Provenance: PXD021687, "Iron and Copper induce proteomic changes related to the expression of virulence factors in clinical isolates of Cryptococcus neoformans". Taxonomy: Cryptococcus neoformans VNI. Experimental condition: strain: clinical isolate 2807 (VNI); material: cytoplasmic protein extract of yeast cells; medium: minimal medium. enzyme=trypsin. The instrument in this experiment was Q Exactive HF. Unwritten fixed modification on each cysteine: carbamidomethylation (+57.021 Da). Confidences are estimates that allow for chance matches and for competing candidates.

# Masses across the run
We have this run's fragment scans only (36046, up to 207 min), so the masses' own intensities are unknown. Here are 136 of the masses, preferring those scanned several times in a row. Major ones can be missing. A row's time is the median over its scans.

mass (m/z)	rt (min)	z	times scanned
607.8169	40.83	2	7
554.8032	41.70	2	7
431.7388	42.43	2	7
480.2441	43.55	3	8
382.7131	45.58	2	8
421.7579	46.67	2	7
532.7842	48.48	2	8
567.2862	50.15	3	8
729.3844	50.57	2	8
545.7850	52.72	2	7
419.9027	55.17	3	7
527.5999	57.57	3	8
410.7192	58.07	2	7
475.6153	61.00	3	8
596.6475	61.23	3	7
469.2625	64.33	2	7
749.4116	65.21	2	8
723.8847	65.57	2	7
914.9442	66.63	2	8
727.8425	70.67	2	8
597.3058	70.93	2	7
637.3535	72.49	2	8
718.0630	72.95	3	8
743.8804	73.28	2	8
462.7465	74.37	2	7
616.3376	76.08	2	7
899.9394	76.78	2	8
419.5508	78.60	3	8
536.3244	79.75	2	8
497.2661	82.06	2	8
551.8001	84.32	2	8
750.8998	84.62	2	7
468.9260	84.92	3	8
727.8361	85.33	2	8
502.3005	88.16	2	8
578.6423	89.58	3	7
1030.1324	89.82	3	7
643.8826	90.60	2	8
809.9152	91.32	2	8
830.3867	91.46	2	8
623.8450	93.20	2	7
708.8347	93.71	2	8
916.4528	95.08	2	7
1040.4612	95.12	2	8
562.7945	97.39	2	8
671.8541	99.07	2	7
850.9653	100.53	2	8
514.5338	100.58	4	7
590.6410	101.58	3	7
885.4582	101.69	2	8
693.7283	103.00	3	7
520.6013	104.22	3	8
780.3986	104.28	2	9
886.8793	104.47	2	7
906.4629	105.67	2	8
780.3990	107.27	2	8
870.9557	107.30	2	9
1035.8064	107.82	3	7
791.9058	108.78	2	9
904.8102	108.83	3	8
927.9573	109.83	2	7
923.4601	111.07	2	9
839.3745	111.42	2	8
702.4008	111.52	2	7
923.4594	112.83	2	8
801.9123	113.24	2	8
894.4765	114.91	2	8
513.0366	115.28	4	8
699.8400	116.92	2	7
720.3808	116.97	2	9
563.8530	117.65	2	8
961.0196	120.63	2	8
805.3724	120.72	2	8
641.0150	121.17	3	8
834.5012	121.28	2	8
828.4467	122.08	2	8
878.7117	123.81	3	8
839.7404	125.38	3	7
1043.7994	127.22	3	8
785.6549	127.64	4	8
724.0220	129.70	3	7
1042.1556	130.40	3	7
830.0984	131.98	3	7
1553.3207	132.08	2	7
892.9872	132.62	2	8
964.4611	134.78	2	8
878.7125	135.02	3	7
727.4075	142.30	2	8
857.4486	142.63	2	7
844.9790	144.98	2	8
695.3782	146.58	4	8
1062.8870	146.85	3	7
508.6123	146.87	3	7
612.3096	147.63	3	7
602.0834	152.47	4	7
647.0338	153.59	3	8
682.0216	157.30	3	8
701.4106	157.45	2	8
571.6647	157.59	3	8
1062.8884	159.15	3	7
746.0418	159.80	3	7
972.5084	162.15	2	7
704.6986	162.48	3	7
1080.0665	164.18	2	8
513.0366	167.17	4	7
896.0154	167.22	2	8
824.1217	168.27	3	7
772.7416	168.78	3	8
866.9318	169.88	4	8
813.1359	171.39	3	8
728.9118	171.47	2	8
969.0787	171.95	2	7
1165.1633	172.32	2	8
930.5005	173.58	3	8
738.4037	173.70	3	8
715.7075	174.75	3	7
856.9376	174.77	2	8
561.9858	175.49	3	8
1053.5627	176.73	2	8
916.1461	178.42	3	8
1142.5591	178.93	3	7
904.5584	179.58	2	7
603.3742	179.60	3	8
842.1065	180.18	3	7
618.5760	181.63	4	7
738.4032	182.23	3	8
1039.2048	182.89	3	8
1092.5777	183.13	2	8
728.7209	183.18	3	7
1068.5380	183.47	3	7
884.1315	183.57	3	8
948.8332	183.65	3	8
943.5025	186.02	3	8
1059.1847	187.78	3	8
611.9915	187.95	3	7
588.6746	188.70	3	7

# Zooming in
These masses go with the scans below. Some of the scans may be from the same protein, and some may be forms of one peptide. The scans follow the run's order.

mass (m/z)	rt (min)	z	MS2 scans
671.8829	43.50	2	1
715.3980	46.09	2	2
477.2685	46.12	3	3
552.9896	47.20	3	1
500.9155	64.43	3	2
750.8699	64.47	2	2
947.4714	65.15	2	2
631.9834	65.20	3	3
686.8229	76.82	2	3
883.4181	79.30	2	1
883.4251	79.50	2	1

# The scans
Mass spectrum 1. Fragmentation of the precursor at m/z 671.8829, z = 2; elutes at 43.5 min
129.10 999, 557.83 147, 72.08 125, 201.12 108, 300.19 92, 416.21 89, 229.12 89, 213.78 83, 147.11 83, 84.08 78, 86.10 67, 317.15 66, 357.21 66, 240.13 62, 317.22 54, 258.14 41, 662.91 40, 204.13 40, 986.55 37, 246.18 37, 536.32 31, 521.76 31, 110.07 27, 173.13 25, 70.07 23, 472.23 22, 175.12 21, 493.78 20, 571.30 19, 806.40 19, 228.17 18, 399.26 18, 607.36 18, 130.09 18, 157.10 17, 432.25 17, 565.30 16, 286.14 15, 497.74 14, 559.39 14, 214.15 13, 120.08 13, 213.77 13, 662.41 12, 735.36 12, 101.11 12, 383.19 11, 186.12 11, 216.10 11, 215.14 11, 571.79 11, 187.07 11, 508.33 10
Marked peaks: 147.11 = y(1) +K; 246.18 = y(2) +V; 559.39 = y(5) +LSI; 986.55 = y(10); 493.78 = y(10)(2+); 557.83 = y(11)(2+) +K; 229.12 = b(2) +VE; 357.21 = b(3) +K; 129.10 = y(1)-H2O; 130.09 = y(1)-NH3; 228.17 = y(2)-H2O; 201.12 = a(2); 216.10 = internal ASG; 286.14 = internal GDL; 300.19 = internal SIV; 70.07 = P immonium; 72.08 = V immonium; 84.08 = K-NH3 immonium; 86.10 = L/I immonium; 101.11 = K immonium
Best candidate: VEKPASGDLSIVK (prob. 75%)
From: Heat shock 70kDa protein 4 (CNAG_06208, J9W2T4), if the peptide is right

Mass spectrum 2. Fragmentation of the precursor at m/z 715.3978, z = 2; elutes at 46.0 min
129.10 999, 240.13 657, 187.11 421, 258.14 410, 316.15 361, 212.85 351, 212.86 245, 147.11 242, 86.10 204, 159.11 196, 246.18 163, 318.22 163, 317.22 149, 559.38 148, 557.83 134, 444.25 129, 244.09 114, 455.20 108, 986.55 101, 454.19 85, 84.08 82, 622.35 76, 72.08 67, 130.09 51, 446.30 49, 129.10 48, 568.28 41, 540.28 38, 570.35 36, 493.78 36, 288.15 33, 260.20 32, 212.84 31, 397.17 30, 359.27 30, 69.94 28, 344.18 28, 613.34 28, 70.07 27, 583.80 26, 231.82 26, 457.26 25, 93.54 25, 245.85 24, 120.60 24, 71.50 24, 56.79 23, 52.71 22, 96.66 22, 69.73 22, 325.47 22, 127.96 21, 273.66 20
Marked peaks: 147.11 = y(1) +K; 246.18 = y(2) +V; 359.27 = y(3) +I; 446.30 = y(4) +S; 559.38 = y(5) +L; 986.55 = y(10); 493.78 = y(10)(2+); 557.83 = y(11)(2+) +K; 622.35 = y(12)(2+) +E; 187.11 = b(2) +SV; 316.15 = b(3) +E; 444.25 = b(4) +K; 129.10 = y(1)-H2O; 130.09 = y(1)-NH3; 613.34 = y(12)-H2O(2+); 583.80 = b(12)-H2O(2+); 159.11 = a(2); 288.15 = a(3); 70.07 = P immonium; 72.08 = V immonium; 84.08 = K-NH3 immonium; 86.10 = L/I immonium
Best candidate: SVEKPASGDLSIVK (prob. 99%)
From: Heat shock 70kDa protein 4 (CNAG_06208, J9W2T4)

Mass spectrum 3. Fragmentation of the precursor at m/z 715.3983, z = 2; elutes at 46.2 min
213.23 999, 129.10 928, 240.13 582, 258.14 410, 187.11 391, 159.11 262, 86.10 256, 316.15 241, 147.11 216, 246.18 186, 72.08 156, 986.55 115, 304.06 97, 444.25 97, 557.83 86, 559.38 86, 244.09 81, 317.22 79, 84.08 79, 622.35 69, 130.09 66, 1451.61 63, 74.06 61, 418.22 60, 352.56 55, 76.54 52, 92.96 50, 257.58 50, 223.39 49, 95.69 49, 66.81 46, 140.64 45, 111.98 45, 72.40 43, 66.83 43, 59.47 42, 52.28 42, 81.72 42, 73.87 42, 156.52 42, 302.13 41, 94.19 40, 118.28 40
The same precursor as scan 2 and at about the same time. The peaks in common include scan 2's b(3), b(4), y(1), y(2), y(5), y(10), y(11)(2+) and y(12)(2+).
Marked peaks: 147.11 = y(1) +K; 246.18 = y(2) +V; 559.38 = y(5) +LSI; 986.55 = y(10); 557.83 = y(11)(2+) +K; 622.35 = y(12)(2+) +E; 187.11 = b(2) +SV; 316.15 = b(3) +E; 444.25 = b(4) +K; 129.10 = y(1)-H2O; 130.09 = y(1)-NH3; 159.11 = a(2); 72.08 = V immonium; 84.08 = K-NH3 immonium; 86.10 = L/I immonium
Best candidate: SVEKPASGDLSIVK (prob. 90%)
From: Heat shock 70kDa protein 4 (CNAG_06208, J9W2T4)

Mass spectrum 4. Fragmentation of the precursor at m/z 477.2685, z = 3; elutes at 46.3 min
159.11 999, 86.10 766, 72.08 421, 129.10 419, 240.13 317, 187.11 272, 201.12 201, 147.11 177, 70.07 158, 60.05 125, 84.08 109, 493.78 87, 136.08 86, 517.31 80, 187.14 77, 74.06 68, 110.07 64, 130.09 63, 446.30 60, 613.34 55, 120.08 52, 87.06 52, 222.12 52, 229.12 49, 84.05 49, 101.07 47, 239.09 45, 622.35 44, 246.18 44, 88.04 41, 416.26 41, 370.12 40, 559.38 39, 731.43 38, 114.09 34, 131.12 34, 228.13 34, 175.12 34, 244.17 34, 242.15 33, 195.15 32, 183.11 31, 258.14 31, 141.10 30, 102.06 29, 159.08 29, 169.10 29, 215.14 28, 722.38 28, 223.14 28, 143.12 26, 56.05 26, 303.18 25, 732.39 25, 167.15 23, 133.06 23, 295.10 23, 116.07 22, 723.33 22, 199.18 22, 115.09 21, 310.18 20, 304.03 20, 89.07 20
The same neutral mass as scan 3, at another charge and at about the same time. The peaks in common include scan 3's b(2), y(1), y(2), y(5) and y(12)(2+).
Marked peaks: 147.11 = y(1) +K; 74.06 = y(1)(2+); 246.18 = y(2) +V; 446.30 = y(4) +SI; 559.38 = y(5) +L; 731.43 = y(7) +GD; 493.78 = y(10)(2+) +PAS; 622.35 = y(12)(2+) +EK; 187.11 = b(2) +SV; 129.10 = y(1)-H2O; 130.09 = y(1)-NH3; 215.14 = y(4)-NH3(2+); 613.34 = y(12)-H2O(2+); 169.10 = b(2)-H2O; 60.05 = a(1); 159.11 = a(2); 159.08 = internal AS; 183.11 = internal LS-H2O; 201.12 = internal LS; 229.12 = internal VE; 240.13 = internal EK-H2O; 258.14 = internal EK; 70.07 = P immonium; 72.08 = V immonium; 84.05 = E-H2O immonium; 84.08 = K-NH3 immonium; 86.10 = L/I immonium; 88.04 = D immonium; 102.06 = E immonium
Best candidate: SVEKPASGDLSIVK (prob. 99%)
From: Heat shock 70kDa protein 4 (CNAG_06208, J9W2T4)

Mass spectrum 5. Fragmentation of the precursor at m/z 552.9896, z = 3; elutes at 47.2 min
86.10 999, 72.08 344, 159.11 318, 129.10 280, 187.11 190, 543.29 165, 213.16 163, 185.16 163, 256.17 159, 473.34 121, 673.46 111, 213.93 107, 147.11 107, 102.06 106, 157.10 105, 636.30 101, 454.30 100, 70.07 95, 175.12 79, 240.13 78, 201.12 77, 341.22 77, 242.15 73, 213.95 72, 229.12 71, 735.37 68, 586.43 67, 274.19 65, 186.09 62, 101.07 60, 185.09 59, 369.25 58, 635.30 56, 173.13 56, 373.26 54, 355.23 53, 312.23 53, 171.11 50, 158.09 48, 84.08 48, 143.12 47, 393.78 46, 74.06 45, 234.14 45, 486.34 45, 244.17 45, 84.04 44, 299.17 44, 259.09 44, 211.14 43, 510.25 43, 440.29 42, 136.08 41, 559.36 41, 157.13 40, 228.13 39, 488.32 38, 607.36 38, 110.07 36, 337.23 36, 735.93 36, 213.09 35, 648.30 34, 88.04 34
Relative to scan 4, the neutral mass is about 227.16 Da heavier. Shared peaks include scan 4's b(2), y(1) and y(1)(2+). Shifted by that mass, divided by the ion's charge: that scan's y(2) to 473.34 (y(4) here), y(4) to 673.46 (y(6) here), y(10)(2+) to 607.36 (y(12)(2+) here), y(12)(2+) to 735.93 (y(14)(2+) here).
Marked peaks: 147.11 = y(1) +K; 74.06 = y(1)(2+); 473.34 = y(4) +VKV; 586.43 = y(5) +I; 673.46 = y(6) +S; 337.23 = y(6)(2+); 393.78 = y(7)(2+) +L; 607.36 = y(12)(2+); 735.93 = y(14)(2+) +EK; 187.11 = b(2) +SV; 129.10 = y(1)-H2O; 159.11 = a(2); 173.13 = internal LS-CO; 185.16 = internal IV-CO; 201.12 = internal LS; 213.16 = internal IV; 229.12 = internal VE; 70.07 = P immonium; 72.08 = V immonium; 84.04 = E-H2O immonium; 84.08 = K-NH3 immonium; 86.10 = L/I immonium; 88.04 = D immonium; 102.06 = E immonium
Best candidate: SVEKPASGDLSIVKVK (prob. 90%)
From: Heat shock 70kDa protein 4 (CNAG_06208, J9W2T4)

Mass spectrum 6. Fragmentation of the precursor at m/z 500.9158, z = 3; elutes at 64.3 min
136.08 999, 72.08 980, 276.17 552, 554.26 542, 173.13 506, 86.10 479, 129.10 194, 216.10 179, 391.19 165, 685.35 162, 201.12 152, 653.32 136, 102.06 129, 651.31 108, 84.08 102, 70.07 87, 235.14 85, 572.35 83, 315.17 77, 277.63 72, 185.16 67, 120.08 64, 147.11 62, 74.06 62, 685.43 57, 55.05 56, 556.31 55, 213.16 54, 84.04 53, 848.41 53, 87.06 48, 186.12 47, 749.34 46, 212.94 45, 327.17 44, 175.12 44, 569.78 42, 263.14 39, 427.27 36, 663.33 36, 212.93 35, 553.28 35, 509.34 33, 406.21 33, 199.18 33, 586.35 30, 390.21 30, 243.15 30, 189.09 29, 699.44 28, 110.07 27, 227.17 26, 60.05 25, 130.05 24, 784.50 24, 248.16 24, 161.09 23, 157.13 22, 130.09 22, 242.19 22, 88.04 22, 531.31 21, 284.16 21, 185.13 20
Marked peaks: 175.12 = y(1) +R; 276.17 = y(2) +T; 391.19 = y(3) +D; 554.26 = y(4) +Y; 277.63 = y(4)(2+); 653.32 = y(5) +V; 327.17 = y(5)(2+); 243.15 = b(2) +KN; 427.27 = b(4) +AL; 556.31 = b(5) +E; 685.35 = b(6) +E; 848.41 = b(7) +Y; 157.13 = internal AL-CO; 185.13 = internal AL; 235.14 = internal YV-CO; 263.14 = internal YV; 72.08 = V immonium; 74.06 = T immonium; 84.04 = E-H2O immonium; 84.08 = K-NH3 immonium; 86.10 = L/I immonium; 87.06 = N immonium; 88.04 = D immonium; 102.06 = E immonium; 136.08 = Y immonium
Best candidate: KNALEEYVYDTR (prob. 99%)
From: Heat shock 70kDa protein 4 (CNAG_06208, J9W2T4)

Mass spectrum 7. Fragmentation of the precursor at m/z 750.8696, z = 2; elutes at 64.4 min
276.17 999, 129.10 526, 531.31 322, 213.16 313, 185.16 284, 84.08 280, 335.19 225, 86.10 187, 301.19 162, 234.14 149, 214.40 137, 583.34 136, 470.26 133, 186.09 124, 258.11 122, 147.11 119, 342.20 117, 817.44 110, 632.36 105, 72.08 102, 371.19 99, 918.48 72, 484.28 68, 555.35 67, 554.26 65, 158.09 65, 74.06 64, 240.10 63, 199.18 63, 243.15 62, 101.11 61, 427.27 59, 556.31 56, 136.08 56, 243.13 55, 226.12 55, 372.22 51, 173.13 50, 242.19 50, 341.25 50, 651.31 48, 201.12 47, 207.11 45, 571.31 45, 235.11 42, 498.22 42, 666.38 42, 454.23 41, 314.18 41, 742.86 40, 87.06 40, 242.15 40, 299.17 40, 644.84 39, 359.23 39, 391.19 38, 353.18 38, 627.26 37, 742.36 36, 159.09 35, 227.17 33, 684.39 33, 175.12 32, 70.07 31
The same neutral mass as scan 6, at another charge and at about the same time. Shared peaks include scan 6's b(2), b(4), b(5), y(1), y(2), y(3) and y(4).
Marked peaks: 175.12 = y(1) +R; 276.17 = y(2) +T; 391.19 = y(3) +D; 554.26 = y(4) +Y; 243.15 = b(2) +KN; 314.18 = b(3) +A; 427.27 = b(4) +L; 556.31 = b(5) +E; 158.09 = y(1)-NH3; 226.12 = b(2)-NH3; 101.11 = a(1); 742.36 = p-NH3(2+); 299.17 = internal NAL; 72.08 = V immonium; 74.06 = T immonium; 84.08 = K-NH3 immonium; 86.10 = L/I immonium; 87.06 = N immonium; 136.08 = Y immonium; 742.86 = p-NH3(2+) isotope
Best candidate: KNALEEYVYDTR (prob. 99%)
From: Heat shock 70kDa protein 4 (CNAG_06208, J9W2T4)
Probably mixed in: VLEQLTGQTPVTSK (2+), giving 147.11 = y(1); 213.16 = b(2); 234.14 = y(2); 335.19 = y(3); 342.20 = b(3); 470.26 = b(4); 531.31 = y(5); 583.34 = b(5); 632.36 = y(6); 684.39 = b(6); 817.44 = y(8); 918.48 = y(9)

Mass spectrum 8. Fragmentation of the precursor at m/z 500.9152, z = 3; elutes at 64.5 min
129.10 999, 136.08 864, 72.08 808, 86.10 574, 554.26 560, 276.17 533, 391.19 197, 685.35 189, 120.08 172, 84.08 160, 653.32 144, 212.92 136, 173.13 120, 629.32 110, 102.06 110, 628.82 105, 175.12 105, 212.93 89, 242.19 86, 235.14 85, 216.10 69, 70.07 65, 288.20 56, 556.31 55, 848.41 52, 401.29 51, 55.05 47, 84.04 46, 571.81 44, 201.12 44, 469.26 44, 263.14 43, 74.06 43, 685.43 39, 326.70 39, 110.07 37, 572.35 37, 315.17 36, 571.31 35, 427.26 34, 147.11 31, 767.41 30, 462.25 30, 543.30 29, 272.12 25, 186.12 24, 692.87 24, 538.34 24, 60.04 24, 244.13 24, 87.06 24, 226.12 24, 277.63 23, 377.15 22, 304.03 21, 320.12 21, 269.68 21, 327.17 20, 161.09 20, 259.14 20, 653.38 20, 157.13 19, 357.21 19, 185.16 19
The same neutral mass as scan 7, in a different charge state and at about the same time. Shared peaks include that scan's b(4), b(5), y(1), y(2), y(3) and y(4).
Marked peaks: 175.12 = y(1) +R; 276.17 = y(2) +T; 391.19 = y(3) +D; 554.26 = y(4) +Y; 277.63 = y(4)(2+); 653.32 = y(5) +V; 327.17 = y(5)(2+); 427.26 = b(4); 556.31 = b(5) +E; 685.35 = b(6) +E; 848.41 = b(7) +Y; 259.14 = y(2)-NH3; 226.12 = b(2)-NH3; 235.14 = internal YV-CO; 263.14 = internal YV; 72.08 = V immonium; 74.06 = T immonium; 84.04 = E-H2O immonium; 84.08 = K-NH3 immonium; 86.10 = L/I immonium; 87.06 = N immonium; 102.06 = E immonium; 136.08 = Y immonium
Best candidate: KNALEEYVYDTR (prob. 99%)
From: Heat shock 70kDa protein 4 (CNAG_06208, J9W2T4)
Probably mixed in: IKDGFGLDNHLLR (3+), giving 242.19 = b(2); 288.20 = y(2); 357.21 = b(3); 401.29 = y(3); 538.34 = y(4); 767.41 = y(6)

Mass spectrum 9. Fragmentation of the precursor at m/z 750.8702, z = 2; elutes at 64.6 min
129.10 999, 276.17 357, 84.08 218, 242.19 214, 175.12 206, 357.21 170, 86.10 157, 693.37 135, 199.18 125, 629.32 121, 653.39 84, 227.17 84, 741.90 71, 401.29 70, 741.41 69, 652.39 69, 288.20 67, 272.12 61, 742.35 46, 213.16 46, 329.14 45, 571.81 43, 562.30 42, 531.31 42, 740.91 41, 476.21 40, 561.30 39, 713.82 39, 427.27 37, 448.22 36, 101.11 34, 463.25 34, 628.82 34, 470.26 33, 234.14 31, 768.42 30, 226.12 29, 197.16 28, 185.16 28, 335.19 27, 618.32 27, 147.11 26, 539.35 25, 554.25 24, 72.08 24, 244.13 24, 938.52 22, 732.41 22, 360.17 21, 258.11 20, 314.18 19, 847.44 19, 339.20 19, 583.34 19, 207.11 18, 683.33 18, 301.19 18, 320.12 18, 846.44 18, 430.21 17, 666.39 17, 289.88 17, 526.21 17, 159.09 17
Same neutral mass as scan 6, at another charge and at about the same time. Recurring here: scan 6's b(4), y(1), y(2) and y(4).
Marked peaks: 175.12 = y(1) +R; 276.17 = y(2) +T; 554.25 = y(4) +YD; 314.18 = b(3) +KNA; 427.27 = b(4) +L; 226.12 = b(2)-NH3; 101.11 = a(1); 742.35 = p-NH3(2+); 72.08 = V immonium; 84.08 = K-NH3 immonium; 86.10 = L/I immonium
Best candidate: KNALEEYVYDTR (prob. 90%)
From: Heat shock 70kDa protein 4 (CNAG_06208, J9W2T4)
Probably mixed in: IKDGFGLDNHLLR (2+), giving 242.19 = b(2); 288.20 = y(2); 357.21 = b(3); 401.29 = y(3); 561.30 = b(5); 618.32 = b(6); 652.39 = y(5); 846.44 = b(8)

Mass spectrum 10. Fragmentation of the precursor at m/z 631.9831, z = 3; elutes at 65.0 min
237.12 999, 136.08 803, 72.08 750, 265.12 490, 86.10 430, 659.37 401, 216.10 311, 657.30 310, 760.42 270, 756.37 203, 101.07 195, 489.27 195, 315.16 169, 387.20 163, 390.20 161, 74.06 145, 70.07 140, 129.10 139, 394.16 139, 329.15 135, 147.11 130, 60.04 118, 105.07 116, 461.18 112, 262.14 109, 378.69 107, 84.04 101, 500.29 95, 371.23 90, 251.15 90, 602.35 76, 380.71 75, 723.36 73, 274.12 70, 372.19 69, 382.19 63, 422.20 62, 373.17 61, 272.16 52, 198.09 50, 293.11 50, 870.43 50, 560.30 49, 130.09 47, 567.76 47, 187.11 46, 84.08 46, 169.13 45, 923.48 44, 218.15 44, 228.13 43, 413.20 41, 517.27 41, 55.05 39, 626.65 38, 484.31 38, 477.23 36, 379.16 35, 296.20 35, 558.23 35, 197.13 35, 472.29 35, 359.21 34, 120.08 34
Marked peaks: 147.11 = y(1) +K; 74.06 = y(1)(2+); 262.14 = y(2) +D; 390.20 = y(3) +Q; 489.27 = y(4) +V; 602.35 = y(5) +L; 659.37 = y(6) +G; 760.42 = y(7) +T; 380.71 = y(7)(2+); 923.48 = y(8) +Y; 461.18 = b(4); 558.23 = b(5) +P; 657.30 = b(6) +V; 329.15 = b(6)(2+); 756.37 = b(7) +V; 378.69 = b(7)(2+); 422.20 = b(8)(2+) +S; 567.76 = b(10)(2+) +QY; 129.10 = y(1)-H2O; 130.09 = y(1)-NH3; 372.19 = y(3)-H2O; 373.17 = y(3)-NH3; 517.27 = y(9)-H2O(2+); 413.20 = b(8)-H2O(2+); 477.23 = b(9)-H2O(2+); 169.13 = internal PV-CO; 187.11 = internal VS; 197.13 = internal PV; 198.09 = internal SQ-H2O; 216.10 = internal SQ; 228.13 = internal VQ; 237.12 = internal YT-CO; 265.12 = internal YT; 272.16 = internal TGL; 296.20 = internal PVV; 371.23 = internal TGLV; 379.16 = internal SQY; 60.04 = S immonium; 70.07 = P immonium; 72.08 = V immonium; 84.04 = Q-NH3 immonium; 84.08 = K-NH3 immonium; 86.10 = L/I immonium; 101.07 = Q immonium; 136.08 = Y immonium
Best candidate: KGDCPVVSQYTGLVQDK (prob. 99%)
From: Heat shock 70kDa protein 4 (CNAG_06208, J9W2T4)

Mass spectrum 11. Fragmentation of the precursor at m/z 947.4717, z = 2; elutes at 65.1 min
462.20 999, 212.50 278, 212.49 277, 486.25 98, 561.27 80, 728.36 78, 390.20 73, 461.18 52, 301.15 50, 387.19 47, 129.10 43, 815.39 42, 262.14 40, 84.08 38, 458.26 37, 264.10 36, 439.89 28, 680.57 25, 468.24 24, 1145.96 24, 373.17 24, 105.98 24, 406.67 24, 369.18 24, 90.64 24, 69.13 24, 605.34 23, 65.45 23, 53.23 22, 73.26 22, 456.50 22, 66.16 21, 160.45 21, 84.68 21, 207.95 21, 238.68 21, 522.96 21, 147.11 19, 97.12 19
Same neutral mass as scan 10, in a different charge state and at about the same time. Shared peaks include scan 10's b(4), y(1), y(2) and y(3).
Marked peaks: 147.11 = y(1) +K; 262.14 = y(2) +D; 390.20 = y(3) +Q; 301.15 = b(3) +KGD; 461.18 = b(4) +C; 129.10 = y(1)-H2O; 373.17 = y(3)-NH3; 84.08 = K-NH3 immonium
Best candidate: KGDCPVVSQYTGLVQDK (prob. 90%)
From: Heat shock 70kDa protein 4 (CNAG_06208, J9W2T4)

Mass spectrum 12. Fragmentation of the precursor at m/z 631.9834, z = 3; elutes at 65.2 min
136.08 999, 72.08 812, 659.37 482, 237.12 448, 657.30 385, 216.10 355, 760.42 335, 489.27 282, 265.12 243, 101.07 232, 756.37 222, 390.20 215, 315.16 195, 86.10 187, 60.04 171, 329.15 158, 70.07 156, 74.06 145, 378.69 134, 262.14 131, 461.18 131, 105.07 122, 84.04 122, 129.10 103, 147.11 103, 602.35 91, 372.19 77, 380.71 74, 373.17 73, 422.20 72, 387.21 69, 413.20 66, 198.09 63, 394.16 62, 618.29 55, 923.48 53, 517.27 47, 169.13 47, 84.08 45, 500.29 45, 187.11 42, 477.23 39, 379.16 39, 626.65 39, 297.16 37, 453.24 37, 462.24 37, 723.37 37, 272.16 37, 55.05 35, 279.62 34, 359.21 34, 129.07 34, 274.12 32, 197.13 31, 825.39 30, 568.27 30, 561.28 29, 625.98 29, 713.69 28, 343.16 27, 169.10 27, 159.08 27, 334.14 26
Same neutral mass as scan 11, at another charge and at about the same time. Recurring here: that scan's b(4), y(1), y(2) and y(3).
Marked peaks: 147.11 = y(1) +K; 74.06 = y(1)(2+); 262.14 = y(2) +D; 390.20 = y(3) +Q; 489.27 = y(4) +V; 602.35 = y(5) +L; 659.37 = y(6) +G; 760.42 = y(7) +T; 380.71 = y(7)(2+); 923.48 = y(8) +Y; 462.24 = y(8)(2+); 461.18 = b(4); 279.62 = b(5)(2+) +P; 657.30 = b(6) +V; 329.15 = b(6)(2+); 756.37 = b(7) +V; 378.69 = b(7)(2+); 422.20 = b(8)(2+) +S; 618.29 = b(11)(2+) +QYT; 129.10 = y(1)-H2O; 372.19 = y(3)-H2O; 373.17 = y(3)-NH3; 453.24 = y(8)-H2O(2+); 517.27 = y(9)-H2O(2+); 561.28 = y(10)-NH3(2+); 169.10 = b(2)-NH3; 825.39 = b(8)-H2O; 413.20 = b(8)-H2O(2+); 477.23 = b(9)-H2O(2+); 625.98 = p-H2O(3+); 159.08 = internal TG; 169.13 = internal PV-CO; 187.11 = internal VS; 197.13 = internal PV; 198.09 = internal SQ-H2O; 216.10 = internal SQ; 237.12 = internal YT-CO; 265.12 = internal YT; 272.16 = internal TGL; 343.16 = internal VQD; 379.16 = internal SQY; 60.04 = S immonium; 70.07 = P immonium; 72.08 = V immonium; 84.04 = Q-NH3 immonium; 84.08 = K-NH3 immonium; 86.10 = L/I immonium; 101.07 = Q immonium; 136.08 = Y immonium
Best candidate: KGDCPVVSQYTGLVQDK (prob. 99%)
From: Heat shock 70kDa protein 4 (CNAG_06208, J9W2T4)

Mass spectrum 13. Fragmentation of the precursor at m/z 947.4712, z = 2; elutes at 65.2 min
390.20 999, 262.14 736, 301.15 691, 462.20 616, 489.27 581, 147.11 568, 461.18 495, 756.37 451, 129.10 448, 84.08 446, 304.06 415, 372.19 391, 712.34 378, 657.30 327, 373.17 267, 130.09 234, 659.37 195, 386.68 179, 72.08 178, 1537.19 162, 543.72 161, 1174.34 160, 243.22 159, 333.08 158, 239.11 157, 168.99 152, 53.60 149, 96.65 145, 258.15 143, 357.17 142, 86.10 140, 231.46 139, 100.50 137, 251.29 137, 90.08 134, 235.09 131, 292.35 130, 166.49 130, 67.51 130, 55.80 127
The same neutral mass as scan 10, in a different charge state and at about the same time. The peaks in common include scan 10's b(4), b(6), b(7), y(1), y(2), y(3), y(4) and y(6).
Marked peaks: 147.11 = y(1) +K; 262.14 = y(2) +D; 390.20 = y(3) +Q; 489.27 = y(4) +V; 659.37 = y(6) +GL; 301.15 = b(3) +KGD; 461.18 = b(4) +C; 657.30 = b(6) +PV; 756.37 = b(7) +V; 129.10 = y(1)-H2O; 130.09 = y(1)-NH3; 372.19 = y(3)-H2O; 373.17 = y(3)-NH3; 333.08 = internal GDC; 72.08 = V immonium; 84.08 = K-NH3 immonium; 86.10 = L/I immonium
Best candidate: KGDCPVVSQYTGLVQDK (prob. 99%)
From: Heat shock 70kDa protein 4 (CNAG_06208, J9W2T4)

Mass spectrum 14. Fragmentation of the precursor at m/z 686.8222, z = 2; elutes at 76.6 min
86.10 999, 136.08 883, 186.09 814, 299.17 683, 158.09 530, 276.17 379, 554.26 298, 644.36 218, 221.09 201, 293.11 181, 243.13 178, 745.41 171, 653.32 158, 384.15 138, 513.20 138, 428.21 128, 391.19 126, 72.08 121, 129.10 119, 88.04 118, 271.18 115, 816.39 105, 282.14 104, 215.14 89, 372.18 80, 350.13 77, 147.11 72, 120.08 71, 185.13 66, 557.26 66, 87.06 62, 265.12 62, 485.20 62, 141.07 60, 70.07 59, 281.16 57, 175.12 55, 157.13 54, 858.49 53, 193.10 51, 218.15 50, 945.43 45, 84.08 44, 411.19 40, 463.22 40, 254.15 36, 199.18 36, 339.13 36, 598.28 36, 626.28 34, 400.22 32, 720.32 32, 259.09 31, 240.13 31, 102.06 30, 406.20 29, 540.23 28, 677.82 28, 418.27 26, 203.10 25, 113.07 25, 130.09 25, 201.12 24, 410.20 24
Relative to scan 8, this peptide measures about 128.09 Da lighter. Recurring here: that scan's y(1), y(2), y(3), y(4) and y(5). Moved by the same mass: scan 8's b(4) to 299.17 (b(3) here), b(5) to 428.21 (b(4) here), b(6) to 557.26 (b(5) here), b(7) to 720.32 (b(6) here).
Marked peaks: 175.12 = y(1) +R; 276.17 = y(2) +T; 391.19 = y(3) +D; 554.26 = y(4) +Y; 653.32 = y(5) +V; 816.39 = y(6) +Y; 945.43 = y(7) +E; 186.09 = b(2) +NA; 299.17 = b(3) +L; 428.21 = b(4) +E; 557.26 = b(5) +E; 720.32 = b(6) +Y; 281.16 = b(3)-H2O; 282.14 = b(3)-NH3; 410.20 = b(4)-H2O; 411.19 = b(4)-NH3; 540.23 = b(5)-NH3; 87.06 = a(1); 158.09 = a(2); 271.18 = a(3); 400.22 = a(4); 677.82 = p-H2O(2+); 157.13 = internal AL-CO; 185.13 = internal AL; 215.14 = internal LE-CO; 243.13 = internal LE; 259.09 = internal EE; 265.12 = internal EY-CO; 293.11 = internal EY; 372.18 = internal LEE; 72.08 = V immonium; 86.10 = L/I immonium; 88.04 = D immonium; 102.06 = E immonium; 136.08 = Y immonium
Best candidate: NALEEYVYDTR (prob. 99%)
From: Heat shock 70kDa protein 4 (CNAG_06208, J9W2T4)
Probably mixed in: YGYEITPESLAK (2+), giving 147.11 = y(1); 218.15 = y(2); 221.09 = b(2); 384.15 = b(3); 418.27 = y(4); 513.20 = b(4); 626.28 = b(5); 644.36 = y(6); 745.41 = y(7); 858.49 = y(8)

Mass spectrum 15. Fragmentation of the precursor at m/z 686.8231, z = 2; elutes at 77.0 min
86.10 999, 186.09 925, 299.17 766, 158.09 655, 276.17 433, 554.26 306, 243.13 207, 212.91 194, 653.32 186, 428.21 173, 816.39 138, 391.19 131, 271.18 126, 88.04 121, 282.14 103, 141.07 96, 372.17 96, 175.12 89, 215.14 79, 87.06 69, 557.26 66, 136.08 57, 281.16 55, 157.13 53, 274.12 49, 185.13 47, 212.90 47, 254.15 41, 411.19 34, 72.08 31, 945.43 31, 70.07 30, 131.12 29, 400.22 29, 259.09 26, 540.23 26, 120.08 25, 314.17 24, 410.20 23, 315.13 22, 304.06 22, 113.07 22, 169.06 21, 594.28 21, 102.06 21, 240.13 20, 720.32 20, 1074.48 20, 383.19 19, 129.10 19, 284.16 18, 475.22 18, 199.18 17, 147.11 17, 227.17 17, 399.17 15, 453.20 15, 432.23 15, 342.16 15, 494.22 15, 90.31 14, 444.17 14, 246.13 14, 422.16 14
Same precursor as scan 14 and at about the same time. Shared peaks include scan 14's b(6), y(1), y(2), y(3), y(4), y(5), y(6) and y(7).
Marked peaks: 175.12 = y(1) +R; 276.17 = y(2) +T; 391.19 = y(3) +D; 554.26 = y(4) +Y; 653.32 = y(5) +V; 816.39 = y(6) +Y; 945.43 = y(7) +E; 1074.48 = y(8) +E; 594.28 = y(9)(2+) +L; 186.09 = b(2) +NA; 299.17 = b(3) +L; 428.21 = b(4) +E; 557.26 = b(5) +E; 720.32 = b(6) +Y; 169.06 = b(2)-NH3; 281.16 = b(3)-H2O; 282.14 = b(3)-NH3; 410.20 = b(4)-H2O; 411.19 = b(4)-NH3; 540.23 = b(5)-NH3; 87.06 = a(1); 158.09 = a(2); 271.18 = a(3); 400.22 = a(4); 157.13 = internal AL-CO; 185.13 = internal AL; 215.14 = internal LE-CO; 243.13 = internal LE; 259.09 = internal EE; 314.17 = internal ALE; 372.17 = internal LEE; 422.16 = internal EEY; 72.08 = V immonium; 86.10 = L/I immonium; 88.04 = D immonium; 102.06 = E immonium; 136.08 = Y immonium
Best candidate: NALEEYVYDTR (prob. 99%)
From: Heat shock 70kDa protein 4 (CNAG_06208, J9W2T4)

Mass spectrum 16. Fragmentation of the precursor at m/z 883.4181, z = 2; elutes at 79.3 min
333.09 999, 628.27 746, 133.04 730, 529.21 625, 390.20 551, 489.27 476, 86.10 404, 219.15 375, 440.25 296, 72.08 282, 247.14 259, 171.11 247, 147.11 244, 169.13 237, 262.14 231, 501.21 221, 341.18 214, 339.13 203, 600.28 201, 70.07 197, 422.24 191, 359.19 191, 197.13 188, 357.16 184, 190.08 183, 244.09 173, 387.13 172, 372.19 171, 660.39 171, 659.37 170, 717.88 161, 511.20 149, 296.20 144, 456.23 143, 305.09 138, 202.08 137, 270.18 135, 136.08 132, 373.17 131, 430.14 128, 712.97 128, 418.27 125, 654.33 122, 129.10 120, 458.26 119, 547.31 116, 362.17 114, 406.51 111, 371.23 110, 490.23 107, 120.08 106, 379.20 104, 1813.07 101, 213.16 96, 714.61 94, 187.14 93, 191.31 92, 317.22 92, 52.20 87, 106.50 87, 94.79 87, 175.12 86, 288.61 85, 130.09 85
Compared with scan 10, this peptide measures about 128.11 Da lighter. The peaks in common include scan 10's y(1), y(2), y(3), y(4) and y(6). Shifted by that mass: scan 10's b(6) to 529.21 (b(5) here), b(7) to 628.27 (b(6) here).
Marked peaks: 147.11 = y(1) +K; 262.14 = y(2) +D; 390.20 = y(3) +Q; 489.27 = y(4) +V; 659.37 = y(6) +GL; 333.09 = b(3) +GDC; 430.14 = b(4) +P; 529.21 = b(5) +V; 628.27 = b(6) +V; 129.10 = y(1)-H2O; 130.09 = y(1)-NH3; 372.19 = y(3)-H2O; 373.17 = y(3)-NH3; 511.20 = b(5)-H2O; 305.09 = a(3); 501.21 = a(5); 600.28 = a(6); 169.13 = internal PV-CO; 171.11 = internal GL; 197.13 = internal PV; 213.16 = internal LV; 244.09 = internal QD; 270.18 = internal GLV; 296.20 = internal PVV; 357.16 = internal CPV; 371.23 = internal TGLV; 456.23 = internal CPVV; 70.07 = P immonium; 72.08 = V immonium; 86.10 = L/I immonium; 133.04 = C(cam) immonium; 136.08 = Y immonium
Best candidate: GDCPVVSQYTGLVQDK (prob. 90%)
From: Heat shock 70kDa protein 4 (CNAG_06208, J9W2T4)

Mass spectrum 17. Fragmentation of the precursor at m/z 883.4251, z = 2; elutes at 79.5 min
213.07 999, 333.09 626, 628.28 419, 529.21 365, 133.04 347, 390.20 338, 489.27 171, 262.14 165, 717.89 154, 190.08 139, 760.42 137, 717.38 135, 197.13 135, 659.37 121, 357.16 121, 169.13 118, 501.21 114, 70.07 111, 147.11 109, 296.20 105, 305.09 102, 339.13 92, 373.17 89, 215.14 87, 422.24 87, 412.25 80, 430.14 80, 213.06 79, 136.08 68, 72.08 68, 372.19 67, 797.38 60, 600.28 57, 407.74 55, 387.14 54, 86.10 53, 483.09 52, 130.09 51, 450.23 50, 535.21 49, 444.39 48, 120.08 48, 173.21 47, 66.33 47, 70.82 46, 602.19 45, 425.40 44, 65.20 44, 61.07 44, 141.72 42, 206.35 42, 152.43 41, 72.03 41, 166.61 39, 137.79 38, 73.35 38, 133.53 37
Same precursor as scan 16 and at about the same time. The peaks in common include scan 16's b(4), b(5), b(6), y(1), y(2), y(3), y(4) and y(6).
Marked peaks: 147.11 = y(1) +K; 262.14 = y(2) +D; 390.20 = y(3) +Q; 489.27 = y(4) +V; 659.37 = y(6) +GL; 760.42 = y(7) +T; 717.38 = y(13)(2+); 333.09 = b(3) +GDC; 430.14 = b(4) +P; 529.21 = b(5) +V; 628.28 = b(6) +V; 130.09 = y(1)-NH3; 372.19 = y(3)-H2O; 373.17 = y(3)-NH3; 305.09 = a(3); 501.21 = a(5); 600.28 = a(6); 169.13 = internal PV-CO; 197.13 = internal PV; 296.20 = internal PVV; 357.16 = internal CPV; 70.07 = P immonium; 72.08 = V immonium; 86.10 = L/I immonium; 133.04 = C(cam) immonium; 136.08 = Y immonium; 717.89 = y(13)(2+) isotope
Best candidate: GDCPVVSQYTGLVQDK (prob. 99%)
From: Heat shock 70kDa protein 4 (CNAG_06208, J9W2T4)

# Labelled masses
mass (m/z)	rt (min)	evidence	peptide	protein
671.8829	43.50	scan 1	VEKPASGDLSIVK (uncertain)	Heat shock 70kDa protein 4 (J9W2T4), if the peptide is right
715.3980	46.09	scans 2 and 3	SVEKPASGDLSIVK	Heat shock 70kDa protein 4 (J9W2T4)
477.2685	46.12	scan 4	SVEKPASGDLSIVK	Heat shock 70kDa protein 4 (J9W2T4)
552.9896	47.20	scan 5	SVEKPASGDLSIVKVK	Heat shock 70kDa protein 4 (J9W2T4)
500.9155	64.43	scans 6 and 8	KNALEEYVYDTR	Heat shock 70kDa protein 4 (J9W2T4)
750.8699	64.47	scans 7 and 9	KNALEEYVYDTR	Heat shock 70kDa protein 4 (J9W2T4)
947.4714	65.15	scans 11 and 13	KGDCPVVSQYTGLVQDK	Heat shock 70kDa protein 4 (J9W2T4)
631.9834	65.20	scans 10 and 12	KGDCPVVSQYTGLVQDK	Heat shock 70kDa protein 4 (J9W2T4)
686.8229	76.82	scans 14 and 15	NALEEYVYDTR	Heat shock 70kDa protein 4 (J9W2T4)
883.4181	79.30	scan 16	GDCPVVSQYTGLVQDK	Heat shock 70kDa protein 4 (J9W2T4)
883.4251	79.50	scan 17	GDCPVVSQYTGLVQDK	Heat shock 70kDa protein 4 (J9W2T4)

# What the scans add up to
- Scans 2, 3, 4, 5, 6, 7, 8, 9, 10, 11, 12, 13, 14, 15, 16 and 17: 6 peptides of Heat shock 70kDa protein 4 (CNAG_06208, J9W2T4). These scans cover residues 470-485, 532-548 and 573-584 of its 773 residues. Scan 1 may belong here too.